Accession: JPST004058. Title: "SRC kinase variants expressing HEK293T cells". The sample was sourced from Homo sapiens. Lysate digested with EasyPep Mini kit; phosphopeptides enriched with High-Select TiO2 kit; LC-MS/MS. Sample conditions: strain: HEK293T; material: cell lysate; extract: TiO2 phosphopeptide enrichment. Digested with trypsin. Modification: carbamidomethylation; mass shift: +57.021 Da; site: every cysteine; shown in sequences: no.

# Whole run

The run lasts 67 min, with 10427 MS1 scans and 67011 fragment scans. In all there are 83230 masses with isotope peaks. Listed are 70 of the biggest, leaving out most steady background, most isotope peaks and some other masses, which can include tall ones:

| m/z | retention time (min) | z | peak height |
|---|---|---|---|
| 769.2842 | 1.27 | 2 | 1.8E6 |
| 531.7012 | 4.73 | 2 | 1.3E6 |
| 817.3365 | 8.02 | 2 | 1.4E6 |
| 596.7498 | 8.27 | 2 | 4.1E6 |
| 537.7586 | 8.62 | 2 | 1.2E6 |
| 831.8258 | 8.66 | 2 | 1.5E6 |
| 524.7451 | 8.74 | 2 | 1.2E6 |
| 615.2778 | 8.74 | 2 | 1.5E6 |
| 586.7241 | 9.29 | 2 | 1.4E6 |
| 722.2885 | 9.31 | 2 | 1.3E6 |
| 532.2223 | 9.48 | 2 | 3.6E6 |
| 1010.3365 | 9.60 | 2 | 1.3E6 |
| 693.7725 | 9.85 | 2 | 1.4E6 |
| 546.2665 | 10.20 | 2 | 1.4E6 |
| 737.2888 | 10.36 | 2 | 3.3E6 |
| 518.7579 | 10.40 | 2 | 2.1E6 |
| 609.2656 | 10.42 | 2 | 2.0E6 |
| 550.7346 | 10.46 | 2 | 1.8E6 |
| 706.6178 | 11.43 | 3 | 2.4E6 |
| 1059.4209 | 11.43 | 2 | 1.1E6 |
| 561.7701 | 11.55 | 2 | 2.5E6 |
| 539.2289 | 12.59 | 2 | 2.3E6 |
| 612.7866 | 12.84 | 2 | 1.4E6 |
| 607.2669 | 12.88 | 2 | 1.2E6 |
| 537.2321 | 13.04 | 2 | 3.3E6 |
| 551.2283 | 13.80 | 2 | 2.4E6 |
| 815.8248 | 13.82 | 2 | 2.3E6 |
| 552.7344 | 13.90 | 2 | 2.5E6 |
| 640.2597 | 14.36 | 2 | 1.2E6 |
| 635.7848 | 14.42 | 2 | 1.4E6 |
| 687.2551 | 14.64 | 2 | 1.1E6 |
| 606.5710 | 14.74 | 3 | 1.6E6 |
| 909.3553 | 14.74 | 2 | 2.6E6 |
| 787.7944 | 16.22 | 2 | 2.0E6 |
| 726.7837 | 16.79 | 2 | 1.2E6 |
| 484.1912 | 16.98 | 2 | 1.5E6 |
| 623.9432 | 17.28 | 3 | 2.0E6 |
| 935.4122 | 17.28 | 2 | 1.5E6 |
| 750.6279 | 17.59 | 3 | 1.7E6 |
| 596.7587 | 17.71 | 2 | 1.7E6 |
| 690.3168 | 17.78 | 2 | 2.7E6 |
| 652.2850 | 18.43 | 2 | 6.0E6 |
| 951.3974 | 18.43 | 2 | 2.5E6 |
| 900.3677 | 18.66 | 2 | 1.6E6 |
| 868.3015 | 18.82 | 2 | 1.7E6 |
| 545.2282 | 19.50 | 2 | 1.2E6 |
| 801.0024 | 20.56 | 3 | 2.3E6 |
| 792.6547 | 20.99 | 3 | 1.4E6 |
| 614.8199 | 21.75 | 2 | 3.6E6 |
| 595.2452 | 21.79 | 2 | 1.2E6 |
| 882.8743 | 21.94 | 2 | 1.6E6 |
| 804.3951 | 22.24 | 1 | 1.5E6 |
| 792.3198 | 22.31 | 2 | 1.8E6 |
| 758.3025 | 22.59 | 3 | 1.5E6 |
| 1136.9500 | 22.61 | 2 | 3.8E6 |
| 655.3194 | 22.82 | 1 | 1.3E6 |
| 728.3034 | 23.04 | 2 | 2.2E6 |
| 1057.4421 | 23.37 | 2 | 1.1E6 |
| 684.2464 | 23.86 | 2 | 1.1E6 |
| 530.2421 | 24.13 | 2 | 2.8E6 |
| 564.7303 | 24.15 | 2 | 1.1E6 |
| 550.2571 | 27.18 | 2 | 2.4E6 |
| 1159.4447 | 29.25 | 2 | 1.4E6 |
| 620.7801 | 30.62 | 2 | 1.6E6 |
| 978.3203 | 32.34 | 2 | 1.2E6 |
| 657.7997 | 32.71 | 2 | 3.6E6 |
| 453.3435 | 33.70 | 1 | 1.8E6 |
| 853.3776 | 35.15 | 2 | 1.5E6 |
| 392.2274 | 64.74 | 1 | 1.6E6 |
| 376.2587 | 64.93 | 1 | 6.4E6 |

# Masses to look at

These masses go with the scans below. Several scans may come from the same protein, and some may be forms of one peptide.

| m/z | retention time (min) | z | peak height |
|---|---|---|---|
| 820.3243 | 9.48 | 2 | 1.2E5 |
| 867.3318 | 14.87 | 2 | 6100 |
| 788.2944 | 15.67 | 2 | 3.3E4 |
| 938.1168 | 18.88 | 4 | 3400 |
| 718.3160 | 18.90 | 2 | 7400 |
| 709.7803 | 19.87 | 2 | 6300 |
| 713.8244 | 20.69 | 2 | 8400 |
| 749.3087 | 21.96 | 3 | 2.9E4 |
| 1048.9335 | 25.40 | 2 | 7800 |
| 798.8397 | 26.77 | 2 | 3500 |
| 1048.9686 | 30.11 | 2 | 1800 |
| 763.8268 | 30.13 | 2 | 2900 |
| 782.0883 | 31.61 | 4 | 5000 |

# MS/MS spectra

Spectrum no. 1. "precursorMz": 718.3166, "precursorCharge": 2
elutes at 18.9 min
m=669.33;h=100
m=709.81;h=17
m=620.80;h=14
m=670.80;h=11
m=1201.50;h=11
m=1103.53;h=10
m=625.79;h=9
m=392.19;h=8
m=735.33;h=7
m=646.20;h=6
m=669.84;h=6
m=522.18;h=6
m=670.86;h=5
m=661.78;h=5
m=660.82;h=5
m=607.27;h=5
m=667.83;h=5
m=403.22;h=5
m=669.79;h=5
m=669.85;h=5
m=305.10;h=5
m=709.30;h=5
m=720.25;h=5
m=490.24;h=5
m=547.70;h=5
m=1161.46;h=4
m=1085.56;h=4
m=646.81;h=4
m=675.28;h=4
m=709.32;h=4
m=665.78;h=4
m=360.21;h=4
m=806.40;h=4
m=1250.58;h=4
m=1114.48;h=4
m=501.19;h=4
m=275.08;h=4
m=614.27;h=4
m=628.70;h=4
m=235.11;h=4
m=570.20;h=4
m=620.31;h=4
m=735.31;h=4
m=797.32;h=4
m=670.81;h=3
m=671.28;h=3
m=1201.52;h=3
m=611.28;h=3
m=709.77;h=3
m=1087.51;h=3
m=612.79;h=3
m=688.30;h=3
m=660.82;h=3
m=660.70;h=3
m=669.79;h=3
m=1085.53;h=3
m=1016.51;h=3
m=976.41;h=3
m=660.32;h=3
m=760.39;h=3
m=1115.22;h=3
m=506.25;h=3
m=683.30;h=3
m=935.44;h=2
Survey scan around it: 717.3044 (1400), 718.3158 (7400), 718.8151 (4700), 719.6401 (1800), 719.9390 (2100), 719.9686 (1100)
Marked peaks: 506.25 is y4, 735.33 is y6 +ND, 935.44 is y8 +SL, 1201.50 is y10 +S[Phospho]V, 669.79 is y11^2 +H, 235.11 is b2 +PH, 501.19 is b4 +S[Phospho]V, 1016.51 is y9-H2O, 1103.53 is y10-H3PO4, 620.80 is y11-H3PO4^2, 490.24 is b5-H3PO4, 570.20 is b5-H2O, 683.30 is b6-H2O, 669.33 is parent-H3PO4^2, 709.30 is parent-H2O^2, 709.81 is parent-NH3^2
Peptide candidates:
* PHS[Phospho]VSLNDTETR, probable
* PHSVS[Phospho]LNDTETR, unlikely
The doubt is over which residue is modified.
Protein: Vesicle-associated membrane protein-associated protein A (VAPA, Q9P0L0)

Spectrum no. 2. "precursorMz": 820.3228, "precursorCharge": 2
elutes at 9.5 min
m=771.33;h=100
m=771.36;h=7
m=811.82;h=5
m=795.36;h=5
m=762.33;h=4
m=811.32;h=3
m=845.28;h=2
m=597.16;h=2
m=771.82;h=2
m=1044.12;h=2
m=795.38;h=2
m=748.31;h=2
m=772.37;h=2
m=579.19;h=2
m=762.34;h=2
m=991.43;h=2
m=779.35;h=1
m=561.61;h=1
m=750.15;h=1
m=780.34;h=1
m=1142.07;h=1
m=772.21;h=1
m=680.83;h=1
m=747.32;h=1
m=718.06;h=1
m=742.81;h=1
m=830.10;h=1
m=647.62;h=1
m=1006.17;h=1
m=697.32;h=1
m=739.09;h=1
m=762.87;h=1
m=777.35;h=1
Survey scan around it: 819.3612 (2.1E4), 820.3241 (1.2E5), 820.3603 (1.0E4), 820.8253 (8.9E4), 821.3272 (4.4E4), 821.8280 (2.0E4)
Marked peaks: 795.36 is y9, 845.28 is b7, 777.35 is y9-H2O, 742.81 is y15-H3PO4^2, 747.32 is b7-H3PO4, 771.33 is parent-H3PO4^2, 811.32 is parent-H2O^2, 811.82 is parent-NH3^2
Peptide candidates:
* GGS[Phospho]REYDTGGGSSSSR, possible
* GGSREY[Phospho]DTGGGSSSSR, unlikely
The doubt is over which residue is modified.
Protein: RNA-binding protein 15 (RBM15, Q96T37), if the peptide is right

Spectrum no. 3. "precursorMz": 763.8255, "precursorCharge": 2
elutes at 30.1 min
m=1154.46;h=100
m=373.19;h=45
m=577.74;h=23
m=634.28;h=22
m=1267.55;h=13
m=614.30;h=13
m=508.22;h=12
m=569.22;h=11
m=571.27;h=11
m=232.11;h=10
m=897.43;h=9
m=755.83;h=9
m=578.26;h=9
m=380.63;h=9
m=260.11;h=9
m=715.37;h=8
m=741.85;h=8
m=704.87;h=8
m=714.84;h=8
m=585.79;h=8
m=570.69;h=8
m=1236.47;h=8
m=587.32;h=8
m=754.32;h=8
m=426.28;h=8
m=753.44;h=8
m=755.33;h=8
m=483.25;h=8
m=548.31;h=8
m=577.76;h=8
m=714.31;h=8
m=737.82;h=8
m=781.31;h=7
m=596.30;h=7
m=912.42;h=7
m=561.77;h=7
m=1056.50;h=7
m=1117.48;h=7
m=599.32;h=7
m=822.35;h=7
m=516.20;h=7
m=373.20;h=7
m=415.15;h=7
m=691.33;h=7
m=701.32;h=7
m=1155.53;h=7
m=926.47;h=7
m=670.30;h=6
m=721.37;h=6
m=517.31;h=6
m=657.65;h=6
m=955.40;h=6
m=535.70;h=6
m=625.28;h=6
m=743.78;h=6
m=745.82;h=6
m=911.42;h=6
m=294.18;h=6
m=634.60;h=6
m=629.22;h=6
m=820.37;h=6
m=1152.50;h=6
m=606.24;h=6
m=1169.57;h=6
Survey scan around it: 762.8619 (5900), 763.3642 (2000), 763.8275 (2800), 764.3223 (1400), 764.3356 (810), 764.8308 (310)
Marked peaks: 517.31 is y5, 1154.46 is y10, 577.74 is y10^2, 1267.55 is y11 +L, 634.28 is y11^2, 260.11 is b2 +CV, 373.19 is b3 +L, 781.31 is y7-H2O, 1056.50 is y10-H3PO4, 569.22 is y10-NH3^2, 1169.57 is y11-H3PO4, 625.28 is y11-H2O^2, 232.11 is a2, 714.84 is parent-H3PO4^2
Peptide candidates:
* CVLPEEDS[Phospho]GELAK, unlikely
Protein: Serine-threonine kinase receptor-associated protein (STRAP, Q9Y3F4), if the peptide is right

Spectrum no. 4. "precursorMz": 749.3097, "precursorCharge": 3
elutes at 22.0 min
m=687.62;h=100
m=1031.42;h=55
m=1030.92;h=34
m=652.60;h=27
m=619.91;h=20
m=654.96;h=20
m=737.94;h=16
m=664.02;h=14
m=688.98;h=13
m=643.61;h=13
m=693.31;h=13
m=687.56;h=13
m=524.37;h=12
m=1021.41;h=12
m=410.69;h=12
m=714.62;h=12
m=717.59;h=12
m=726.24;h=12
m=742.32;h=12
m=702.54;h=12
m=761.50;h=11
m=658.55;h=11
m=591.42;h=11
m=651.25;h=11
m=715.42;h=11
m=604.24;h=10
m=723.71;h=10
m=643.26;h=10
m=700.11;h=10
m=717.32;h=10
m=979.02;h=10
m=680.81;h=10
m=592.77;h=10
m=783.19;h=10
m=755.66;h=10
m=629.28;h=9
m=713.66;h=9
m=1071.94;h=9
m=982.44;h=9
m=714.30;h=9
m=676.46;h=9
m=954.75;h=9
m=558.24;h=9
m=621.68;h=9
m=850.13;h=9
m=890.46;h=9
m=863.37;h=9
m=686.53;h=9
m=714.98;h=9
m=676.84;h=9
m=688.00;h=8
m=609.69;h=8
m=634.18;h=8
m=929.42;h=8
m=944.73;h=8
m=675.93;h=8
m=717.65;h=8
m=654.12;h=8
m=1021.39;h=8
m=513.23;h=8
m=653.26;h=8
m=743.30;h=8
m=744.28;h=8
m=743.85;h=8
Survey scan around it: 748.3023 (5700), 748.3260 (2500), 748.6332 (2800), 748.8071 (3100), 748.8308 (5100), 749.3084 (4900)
Marked peaks: 863.37 is y16^2, 1030.92 is y19^2 +PAS[Phospho], 687.62 is y19^3, 1021.41 is b19^2, 743.30 is parent-H2O^3, 1031.42 is y19^2 M+1
Peptide candidates:
* GQPAS[Phospho]PSAHMVSHSHS[Phospho]PSVVS, unlikely
* GQPAS[Phospho]PSAHMVS[Phospho]HSHSPSVVS, unlikely
* GQPASPSAHMVS[Phospho]HSHS[Phospho]PSVVS, unlikely
The doubt is over which residue is modified.
Protein: Transcription cofactor vestigial-like protein 4 (VGLL4, Q14135), if the peptide is right

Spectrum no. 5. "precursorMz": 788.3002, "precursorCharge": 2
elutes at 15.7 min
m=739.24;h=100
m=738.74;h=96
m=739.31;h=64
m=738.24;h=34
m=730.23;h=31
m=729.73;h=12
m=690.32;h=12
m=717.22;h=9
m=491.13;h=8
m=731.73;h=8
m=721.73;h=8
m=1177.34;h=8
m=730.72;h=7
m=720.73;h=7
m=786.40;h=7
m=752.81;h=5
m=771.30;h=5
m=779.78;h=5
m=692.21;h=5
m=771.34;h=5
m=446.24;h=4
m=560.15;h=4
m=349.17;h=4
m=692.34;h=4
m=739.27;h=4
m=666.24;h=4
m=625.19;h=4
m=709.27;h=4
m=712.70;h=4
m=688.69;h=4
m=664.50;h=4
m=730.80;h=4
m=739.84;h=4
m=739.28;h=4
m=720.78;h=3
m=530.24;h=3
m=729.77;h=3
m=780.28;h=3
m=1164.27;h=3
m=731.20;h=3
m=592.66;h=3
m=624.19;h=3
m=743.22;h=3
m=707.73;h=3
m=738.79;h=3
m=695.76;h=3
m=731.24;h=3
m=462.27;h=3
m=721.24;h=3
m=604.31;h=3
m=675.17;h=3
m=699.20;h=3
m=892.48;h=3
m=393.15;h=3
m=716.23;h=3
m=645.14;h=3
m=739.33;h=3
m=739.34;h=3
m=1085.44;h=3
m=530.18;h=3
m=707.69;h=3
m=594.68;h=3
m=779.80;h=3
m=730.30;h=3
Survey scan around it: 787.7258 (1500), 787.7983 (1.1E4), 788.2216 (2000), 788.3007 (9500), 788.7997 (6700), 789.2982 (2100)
Marked peaks: 446.24 is y4, 604.31 is y6 +AS, 771.30 is y7 +S[Phospho], 1085.44 is y10 +SNL, 491.13 is b4, 692.21 is b6 +SN, 786.40 is y8-H3PO4, 393.15 is b4-H3PO4, 560.15 is b5-H2O, 675.17 is b6-NH3, 739.31 is parent-H3PO4^2, 779.78 is parent-NH3^2
Peptide candidates:
* AHS[Phospho]DSNLS[Phospho]ASAAER, likely
* AHS[Phospho]DSNLSAS[Phospho]AAER, unlikely
The doubt is over which residue is modified.
Protein: Protein FAM199X (FAM199X, Q6PEV8)

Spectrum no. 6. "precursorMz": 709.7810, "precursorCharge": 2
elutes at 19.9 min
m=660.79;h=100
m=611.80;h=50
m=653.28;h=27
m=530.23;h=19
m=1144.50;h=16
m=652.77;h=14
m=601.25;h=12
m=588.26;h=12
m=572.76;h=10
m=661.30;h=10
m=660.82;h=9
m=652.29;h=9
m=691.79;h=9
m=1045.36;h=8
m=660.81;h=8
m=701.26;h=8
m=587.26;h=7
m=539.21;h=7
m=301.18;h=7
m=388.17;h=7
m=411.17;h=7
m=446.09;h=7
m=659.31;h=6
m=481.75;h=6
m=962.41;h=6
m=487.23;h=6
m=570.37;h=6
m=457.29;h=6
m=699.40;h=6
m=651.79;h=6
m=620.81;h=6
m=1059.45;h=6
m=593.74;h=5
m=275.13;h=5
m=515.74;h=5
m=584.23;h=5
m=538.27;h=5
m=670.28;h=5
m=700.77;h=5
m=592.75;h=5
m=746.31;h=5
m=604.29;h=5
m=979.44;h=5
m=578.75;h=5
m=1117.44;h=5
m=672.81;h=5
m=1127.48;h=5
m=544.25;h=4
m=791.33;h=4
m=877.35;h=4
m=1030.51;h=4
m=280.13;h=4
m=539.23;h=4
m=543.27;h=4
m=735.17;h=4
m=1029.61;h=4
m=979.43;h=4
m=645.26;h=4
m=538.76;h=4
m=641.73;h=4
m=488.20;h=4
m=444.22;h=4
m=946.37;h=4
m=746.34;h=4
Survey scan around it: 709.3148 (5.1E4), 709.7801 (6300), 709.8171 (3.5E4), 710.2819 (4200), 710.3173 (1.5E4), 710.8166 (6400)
Marked peaks: 411.17 is y3 +S[Phospho]PK, 539.23 is y4 +Q, 653.28 is y5 +N, 877.35 is y7 +SH, 946.37 is y8-H3PO4, 1059.45 is y9-H3PO4, 530.23 is y9-H3PO4^2, 587.26 is y10-H3PO4^2, 444.22 is b4-H3PO4, 539.21 is b9-H3PO4^2, 660.79 is parent-H3PO4^2, 700.77 is parent-H2O^2, 701.26 is parent-NH3^2
Peptide candidates:
* FNIS[Phospho]SHNQS[Phospho]PK, probable
* FNISS[Phospho]HNQS[Phospho]PK, unlikely
The doubt is over which residue is modified.
Protein: Anaphase-promoting complex subunit 1 (ANAPC1, Q9H1A4)

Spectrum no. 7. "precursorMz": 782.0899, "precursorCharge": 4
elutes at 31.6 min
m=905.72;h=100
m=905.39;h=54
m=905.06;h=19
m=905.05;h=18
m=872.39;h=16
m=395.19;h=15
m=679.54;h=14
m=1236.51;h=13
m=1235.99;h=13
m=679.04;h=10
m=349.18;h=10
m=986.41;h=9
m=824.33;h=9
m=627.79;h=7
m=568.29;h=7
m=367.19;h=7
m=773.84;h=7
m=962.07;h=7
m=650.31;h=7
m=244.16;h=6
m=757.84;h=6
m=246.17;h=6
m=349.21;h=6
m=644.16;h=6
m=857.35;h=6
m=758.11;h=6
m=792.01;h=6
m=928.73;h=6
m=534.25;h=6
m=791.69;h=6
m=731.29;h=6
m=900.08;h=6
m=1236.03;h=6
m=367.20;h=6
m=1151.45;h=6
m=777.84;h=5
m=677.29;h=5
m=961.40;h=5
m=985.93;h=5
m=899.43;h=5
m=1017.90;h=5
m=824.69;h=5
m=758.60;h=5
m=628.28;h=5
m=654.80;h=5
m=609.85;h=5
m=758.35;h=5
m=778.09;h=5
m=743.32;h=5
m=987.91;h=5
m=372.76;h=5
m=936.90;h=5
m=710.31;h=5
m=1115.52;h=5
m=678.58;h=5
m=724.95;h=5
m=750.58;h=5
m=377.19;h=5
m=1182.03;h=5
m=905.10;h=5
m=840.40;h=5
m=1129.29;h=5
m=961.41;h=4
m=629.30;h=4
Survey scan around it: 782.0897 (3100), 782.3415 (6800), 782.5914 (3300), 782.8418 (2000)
Marked peaks: none
Peptide candidates: no confident match

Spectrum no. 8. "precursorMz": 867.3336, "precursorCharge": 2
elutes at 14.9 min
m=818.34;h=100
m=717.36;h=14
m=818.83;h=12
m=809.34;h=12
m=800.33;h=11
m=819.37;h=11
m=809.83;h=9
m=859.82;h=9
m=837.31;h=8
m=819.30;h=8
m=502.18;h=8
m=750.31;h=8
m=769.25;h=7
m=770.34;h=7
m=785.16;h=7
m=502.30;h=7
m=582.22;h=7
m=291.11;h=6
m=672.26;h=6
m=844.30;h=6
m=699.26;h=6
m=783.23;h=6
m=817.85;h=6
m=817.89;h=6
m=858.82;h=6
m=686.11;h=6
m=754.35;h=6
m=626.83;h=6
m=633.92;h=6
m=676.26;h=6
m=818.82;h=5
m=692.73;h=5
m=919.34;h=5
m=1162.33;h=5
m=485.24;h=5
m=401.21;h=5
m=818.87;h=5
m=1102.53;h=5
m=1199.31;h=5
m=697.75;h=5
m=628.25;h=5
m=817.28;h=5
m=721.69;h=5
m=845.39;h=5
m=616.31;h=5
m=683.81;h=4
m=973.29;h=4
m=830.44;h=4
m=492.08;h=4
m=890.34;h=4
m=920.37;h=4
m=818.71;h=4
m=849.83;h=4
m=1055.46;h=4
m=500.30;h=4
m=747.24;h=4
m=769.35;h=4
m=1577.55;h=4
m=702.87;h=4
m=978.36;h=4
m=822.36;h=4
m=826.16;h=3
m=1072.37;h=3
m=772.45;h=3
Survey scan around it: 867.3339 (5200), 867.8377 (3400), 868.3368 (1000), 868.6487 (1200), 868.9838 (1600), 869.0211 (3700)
Marked peaks: 401.21 is y3 +PER, 616.31 is y5 +NT, 717.36 is y6 +T, 830.44 is y7 +L, 485.24 is y4-NH3, 582.22 is b6-H3PO4, 919.34 is b9-H3PO4, 818.34 is parent-H3PO4^2, 858.82 is parent-NH3^2
Peptide candidates:
* HS[Phospho]NSSSGS[Phospho]LTNTPER, unlikely
* HSNS[Phospho]SSGS[Phospho]LTNTPER, unlikely
* HSNSSS[Phospho]GS[Phospho]LTNTPER, unlikely
* HSNSS[Phospho]SGS[Phospho]LTNTPER, unlikely
The doubt is over which residue is modified.
Protein: Hippocampus abundant transcript-like protein 1 (MFSD14B, Q5SR56), if the peptide is right

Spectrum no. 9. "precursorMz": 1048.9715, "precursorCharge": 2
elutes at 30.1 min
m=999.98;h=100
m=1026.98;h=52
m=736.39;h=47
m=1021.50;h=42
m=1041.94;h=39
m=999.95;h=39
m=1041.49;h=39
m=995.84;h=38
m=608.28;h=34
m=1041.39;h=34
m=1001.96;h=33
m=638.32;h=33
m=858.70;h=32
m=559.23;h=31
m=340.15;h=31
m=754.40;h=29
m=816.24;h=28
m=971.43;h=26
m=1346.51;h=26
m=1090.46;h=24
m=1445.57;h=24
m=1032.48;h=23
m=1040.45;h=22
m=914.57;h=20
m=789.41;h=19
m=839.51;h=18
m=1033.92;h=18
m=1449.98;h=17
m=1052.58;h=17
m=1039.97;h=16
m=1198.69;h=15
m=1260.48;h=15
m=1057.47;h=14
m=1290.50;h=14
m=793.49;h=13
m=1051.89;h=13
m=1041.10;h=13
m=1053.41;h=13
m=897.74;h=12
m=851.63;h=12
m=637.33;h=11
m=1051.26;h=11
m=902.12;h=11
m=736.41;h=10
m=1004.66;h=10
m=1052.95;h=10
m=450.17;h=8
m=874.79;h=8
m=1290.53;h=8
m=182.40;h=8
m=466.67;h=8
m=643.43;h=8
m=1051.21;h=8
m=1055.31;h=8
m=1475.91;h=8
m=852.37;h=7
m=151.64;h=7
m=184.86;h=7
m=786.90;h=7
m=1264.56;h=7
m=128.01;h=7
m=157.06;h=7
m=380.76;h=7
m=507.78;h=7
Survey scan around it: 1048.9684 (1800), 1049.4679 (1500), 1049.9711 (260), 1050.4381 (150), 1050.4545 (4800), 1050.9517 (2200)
Marked peaks: none
Peptide candidates: unidentified

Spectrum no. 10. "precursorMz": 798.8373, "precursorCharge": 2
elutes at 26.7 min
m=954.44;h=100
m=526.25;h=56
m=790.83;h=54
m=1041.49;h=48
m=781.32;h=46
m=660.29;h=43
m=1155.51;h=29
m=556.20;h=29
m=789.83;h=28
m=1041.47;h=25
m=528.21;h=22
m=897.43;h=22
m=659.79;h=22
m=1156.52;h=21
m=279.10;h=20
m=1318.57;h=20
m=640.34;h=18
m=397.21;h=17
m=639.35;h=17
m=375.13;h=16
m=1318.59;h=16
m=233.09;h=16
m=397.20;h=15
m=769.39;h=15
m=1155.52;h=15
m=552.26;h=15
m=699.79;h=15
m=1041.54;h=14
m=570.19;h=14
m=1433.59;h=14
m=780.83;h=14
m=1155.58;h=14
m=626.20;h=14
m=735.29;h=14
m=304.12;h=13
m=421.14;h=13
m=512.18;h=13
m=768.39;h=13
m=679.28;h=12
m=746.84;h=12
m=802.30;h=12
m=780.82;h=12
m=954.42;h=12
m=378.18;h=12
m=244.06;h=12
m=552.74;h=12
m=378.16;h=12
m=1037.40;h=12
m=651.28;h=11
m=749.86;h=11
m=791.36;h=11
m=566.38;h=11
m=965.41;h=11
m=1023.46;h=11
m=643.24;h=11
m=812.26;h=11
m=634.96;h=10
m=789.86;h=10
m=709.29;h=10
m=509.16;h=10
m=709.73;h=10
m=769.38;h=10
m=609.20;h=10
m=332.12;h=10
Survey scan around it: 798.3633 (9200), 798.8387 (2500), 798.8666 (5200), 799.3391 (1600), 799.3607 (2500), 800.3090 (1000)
Marked peaks: 397.21 is y3 +SYK, 526.25 is y4 +E, 768.39 is y6 +EL, 897.43 is y7 +E, 954.44 is y8 +G, 1041.47 is y9 +S, 1155.52 is y10 +N, 1318.59 is y11 +Y, 659.79 is y11^2, 1433.59 is y12 +D, 279.10 is b2 +YD, 556.20 is b4 +YN, 643.24 is b5 +S, 1023.46 is y9-H2O, 651.28 is y11-NH3^2, 626.20 is b5-NH3, 812.26 is b7-NH3, 528.21 is a4, 789.83 is parent-H2O^2, 1156.52 is y10 M+1
Peptide candidates:
* YDYNSGEELESYK, confident
Protein: Serine-threonine kinase receptor-associated protein (STRAP, Q9Y3F4)

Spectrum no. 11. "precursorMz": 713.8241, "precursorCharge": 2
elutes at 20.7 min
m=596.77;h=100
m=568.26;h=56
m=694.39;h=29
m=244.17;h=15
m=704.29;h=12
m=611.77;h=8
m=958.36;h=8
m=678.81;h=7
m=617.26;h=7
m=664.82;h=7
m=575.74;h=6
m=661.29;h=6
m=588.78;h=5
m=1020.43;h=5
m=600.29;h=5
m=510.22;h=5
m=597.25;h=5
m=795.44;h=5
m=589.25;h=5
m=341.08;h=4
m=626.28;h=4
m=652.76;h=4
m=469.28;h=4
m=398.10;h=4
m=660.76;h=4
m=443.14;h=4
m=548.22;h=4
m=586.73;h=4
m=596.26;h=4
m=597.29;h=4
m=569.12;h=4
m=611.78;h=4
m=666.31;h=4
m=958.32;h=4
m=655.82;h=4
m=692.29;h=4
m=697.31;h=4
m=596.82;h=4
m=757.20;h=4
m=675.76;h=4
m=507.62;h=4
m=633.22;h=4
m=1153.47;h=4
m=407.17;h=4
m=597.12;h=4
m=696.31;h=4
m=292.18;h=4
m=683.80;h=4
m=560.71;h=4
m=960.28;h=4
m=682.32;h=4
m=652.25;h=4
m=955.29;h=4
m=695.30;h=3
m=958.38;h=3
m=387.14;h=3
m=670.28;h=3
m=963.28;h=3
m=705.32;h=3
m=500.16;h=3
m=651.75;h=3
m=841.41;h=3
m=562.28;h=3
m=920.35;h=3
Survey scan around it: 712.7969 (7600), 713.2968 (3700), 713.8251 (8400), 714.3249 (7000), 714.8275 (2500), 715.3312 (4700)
Marked peaks: 244.17 is y2 +PK, 469.28 is y4 +PQ, 694.39 is y6 +PQ, 795.44 is y7 +T, 568.26 is y9^2 +PY[Phospho], 596.77 is y10^2 +G, 958.38 is b8, 705.32 is parent-NH3^2
Peptide candidates:
* AYGPY[Phospho]TPQPQPK, confident
Protein: Forkhead box protein C1 (FOXC1, Q12948)

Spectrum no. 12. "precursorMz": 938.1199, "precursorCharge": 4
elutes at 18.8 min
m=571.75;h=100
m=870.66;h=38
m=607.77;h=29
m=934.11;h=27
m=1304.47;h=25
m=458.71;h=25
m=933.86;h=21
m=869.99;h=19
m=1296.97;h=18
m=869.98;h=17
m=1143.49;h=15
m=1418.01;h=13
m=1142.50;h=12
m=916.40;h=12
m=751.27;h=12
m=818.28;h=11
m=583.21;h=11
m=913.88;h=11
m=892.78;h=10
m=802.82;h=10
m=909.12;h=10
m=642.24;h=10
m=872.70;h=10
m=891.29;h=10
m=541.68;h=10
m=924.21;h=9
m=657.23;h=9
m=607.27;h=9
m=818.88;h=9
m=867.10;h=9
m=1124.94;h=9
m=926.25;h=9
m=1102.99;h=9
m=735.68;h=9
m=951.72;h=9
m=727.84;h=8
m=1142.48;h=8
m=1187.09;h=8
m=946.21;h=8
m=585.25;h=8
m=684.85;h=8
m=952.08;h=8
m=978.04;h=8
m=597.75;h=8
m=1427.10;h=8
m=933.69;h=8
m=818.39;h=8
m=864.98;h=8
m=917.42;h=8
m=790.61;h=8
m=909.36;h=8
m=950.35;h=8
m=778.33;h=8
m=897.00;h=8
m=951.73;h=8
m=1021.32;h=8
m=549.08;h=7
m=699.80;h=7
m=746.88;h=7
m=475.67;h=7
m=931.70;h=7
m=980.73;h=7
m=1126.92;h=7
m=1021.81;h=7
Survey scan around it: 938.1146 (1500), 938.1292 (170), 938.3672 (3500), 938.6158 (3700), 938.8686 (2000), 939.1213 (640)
Marked peaks: 916.40 is y7, 458.71 is y7^2, 1142.50 is y9 +PE, 571.75 is y9^2, 607.27 is y10^2 +A, 1124.94 is y19^2, 541.68 is b9^2, 751.27 is b14^2, 1304.47 is b24^2, 869.99 is b24^3, 583.21 is b10-H2O^2, 933.86 is parent-NH3^4, 934.11 is parent-NH3^4 M+1
Peptide candidates:
* QRSDDES[Phospho]PSTSSGSS[Phospho]DADQRDPAAPEPEEQEER, unlikely
* QRS[Phospho]DDES[Phospho]PSTSSGSSDADQRDPAAPEPEEQEER, unlikely
* QRSDDES[Phospho]PS[Phospho]TSSGSSDADQRDPAAPEPEEQEER, unlikely
The doubt is over which residue is modified.
Protein: Ubiquitin-conjugating enzyme E2 E3 (UBE2E3, Q969T4), if the peptide is right

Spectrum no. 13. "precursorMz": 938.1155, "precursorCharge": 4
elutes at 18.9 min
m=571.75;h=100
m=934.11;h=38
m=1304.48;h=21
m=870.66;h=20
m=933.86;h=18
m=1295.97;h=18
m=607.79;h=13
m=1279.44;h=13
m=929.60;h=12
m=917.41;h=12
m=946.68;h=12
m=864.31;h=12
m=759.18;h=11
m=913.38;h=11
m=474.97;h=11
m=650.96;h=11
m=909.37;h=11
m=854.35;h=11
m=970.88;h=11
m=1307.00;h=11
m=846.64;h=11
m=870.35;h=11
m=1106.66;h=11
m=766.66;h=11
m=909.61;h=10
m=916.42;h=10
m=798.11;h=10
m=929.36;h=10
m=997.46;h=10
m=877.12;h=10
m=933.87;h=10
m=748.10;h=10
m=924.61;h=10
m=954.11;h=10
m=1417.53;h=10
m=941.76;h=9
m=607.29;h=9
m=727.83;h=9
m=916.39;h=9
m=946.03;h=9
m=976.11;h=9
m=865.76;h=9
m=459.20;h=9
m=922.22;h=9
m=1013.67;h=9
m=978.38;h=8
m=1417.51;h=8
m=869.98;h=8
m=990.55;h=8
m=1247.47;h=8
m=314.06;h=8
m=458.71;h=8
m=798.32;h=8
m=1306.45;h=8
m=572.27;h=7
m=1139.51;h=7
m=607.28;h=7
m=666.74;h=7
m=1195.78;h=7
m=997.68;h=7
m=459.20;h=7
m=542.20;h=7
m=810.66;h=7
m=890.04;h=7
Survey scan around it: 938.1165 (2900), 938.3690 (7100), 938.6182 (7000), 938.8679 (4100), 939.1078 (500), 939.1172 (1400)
Marked peaks: 916.39 is y7, 458.71 is y7^2, 571.75 is y9^2 +PE, 607.28 is y10^2 +A, 798.32 is y21^3, 890.04 is y24^3 +TSS, 1304.48 is b24^2, 869.98 is b24^3, 1417.53 is b26^2 +PE, 1295.97 is b24-NH3^2, 933.86 is parent-NH3^4, 934.11 is parent-NH3^4 M+1
Peptide candidates:
* QRSDDES[Phospho]PSTSSGSS[Phospho]DADQRDPAAPEPEEQEER, unlikely
* QRS[Phospho]DDES[Phospho]PSTSSGSSDADQRDPAAPEPEEQEER, unlikely
* QRSDDES[Phospho]PSTSSGS[Phospho]SDADQRDPAAPEPEEQEER, unlikely
* QRSDDES[Phospho]PSTSS[Phospho]GSSDADQRDPAAPEPEEQEER, unlikely
The doubt is over which residue is modified.
Protein: Ubiquitin-conjugating enzyme E2 E3 (UBE2E3, Q969T4), if the peptide is right

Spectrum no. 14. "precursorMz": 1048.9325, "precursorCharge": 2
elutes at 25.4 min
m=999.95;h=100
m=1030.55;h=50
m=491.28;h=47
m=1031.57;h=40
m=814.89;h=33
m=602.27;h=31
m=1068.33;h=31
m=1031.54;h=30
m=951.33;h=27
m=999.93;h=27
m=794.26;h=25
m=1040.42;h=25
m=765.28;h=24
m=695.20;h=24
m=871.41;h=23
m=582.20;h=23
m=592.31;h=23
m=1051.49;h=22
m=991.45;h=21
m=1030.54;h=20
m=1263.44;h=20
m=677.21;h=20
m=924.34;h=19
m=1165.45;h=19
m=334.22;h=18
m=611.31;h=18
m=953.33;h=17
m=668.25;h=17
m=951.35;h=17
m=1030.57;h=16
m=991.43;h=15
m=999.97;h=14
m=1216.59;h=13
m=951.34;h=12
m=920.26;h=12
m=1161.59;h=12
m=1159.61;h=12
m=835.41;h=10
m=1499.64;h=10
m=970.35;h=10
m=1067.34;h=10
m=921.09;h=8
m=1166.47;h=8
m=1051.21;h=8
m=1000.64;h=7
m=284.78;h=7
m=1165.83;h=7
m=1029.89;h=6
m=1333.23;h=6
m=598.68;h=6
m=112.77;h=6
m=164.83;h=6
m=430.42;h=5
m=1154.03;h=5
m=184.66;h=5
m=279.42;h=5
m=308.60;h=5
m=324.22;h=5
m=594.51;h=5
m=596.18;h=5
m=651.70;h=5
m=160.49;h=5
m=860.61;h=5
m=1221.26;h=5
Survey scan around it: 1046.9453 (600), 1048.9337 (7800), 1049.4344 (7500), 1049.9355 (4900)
Marked peaks: 491.28 is y5, 1030.54 is y10, 1216.59 is y12 +GE, 1263.44 is b11, 582.20 is b5-NH3, 668.25 is b6-H3PO4, 920.26 is b8-H2O, 1165.45 is b11-H3PO4, 999.95 is parent-H3PO4^2, 1040.42 is parent-NH3^2
Peptide candidates:
* EENPES[Phospho]DGEPVVEDGTSVK, probable
Protein: Golgin subfamily A member 4 (GOLGA4, Q13439)

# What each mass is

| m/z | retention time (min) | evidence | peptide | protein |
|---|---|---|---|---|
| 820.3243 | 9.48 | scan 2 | GGS[Phospho]REYDTGGGSSSSR (only a guess) | RBM15, if the peptide is right |
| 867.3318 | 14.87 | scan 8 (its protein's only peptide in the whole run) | HS[Phospho]NSSSGS[Phospho]LTNTPER (only a guess) | MFSD14B, if the peptide is right (rests on one peptide) |
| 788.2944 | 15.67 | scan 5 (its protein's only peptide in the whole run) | AHS[Phospho]DSNLS[Phospho]ASAAER (site uncertain) | FAM199X (rests on one peptide) |
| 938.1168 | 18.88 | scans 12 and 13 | QRSDDES[Phospho]PSTSSGSS[Phospho]DADQRDPAAPEPEEQEER (only a guess) | UBE2E3, if the peptide is right |
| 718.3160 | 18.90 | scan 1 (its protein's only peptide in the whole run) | PHS[Phospho]VSLNDTETR (site uncertain) | VAPA (rests on one peptide) |
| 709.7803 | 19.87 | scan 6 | FNIS[Phospho]SHNQS[Phospho]PK (site uncertain) | ANAPC1 |
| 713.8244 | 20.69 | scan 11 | AYGPY[Phospho]TPQPQPK | FOXC1 |
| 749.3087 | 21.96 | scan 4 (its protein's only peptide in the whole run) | GQPAS[Phospho]PSAHMVSHSHS[Phospho]PSVVS (only a guess) | VGLL4, if the peptide is right (rests on one peptide) |
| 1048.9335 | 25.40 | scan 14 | EENPES[Phospho]DGEPVVEDGTSVK | GOLGA4 |
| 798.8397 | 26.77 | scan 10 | YDYNSGEELESYK | STRAP |
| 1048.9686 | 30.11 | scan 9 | unknown | - |
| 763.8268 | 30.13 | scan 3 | CVLPEEDS[Phospho]GELAK (only a guess) | STRAP, if the peptide is right |
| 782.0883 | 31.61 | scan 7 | unknown | - |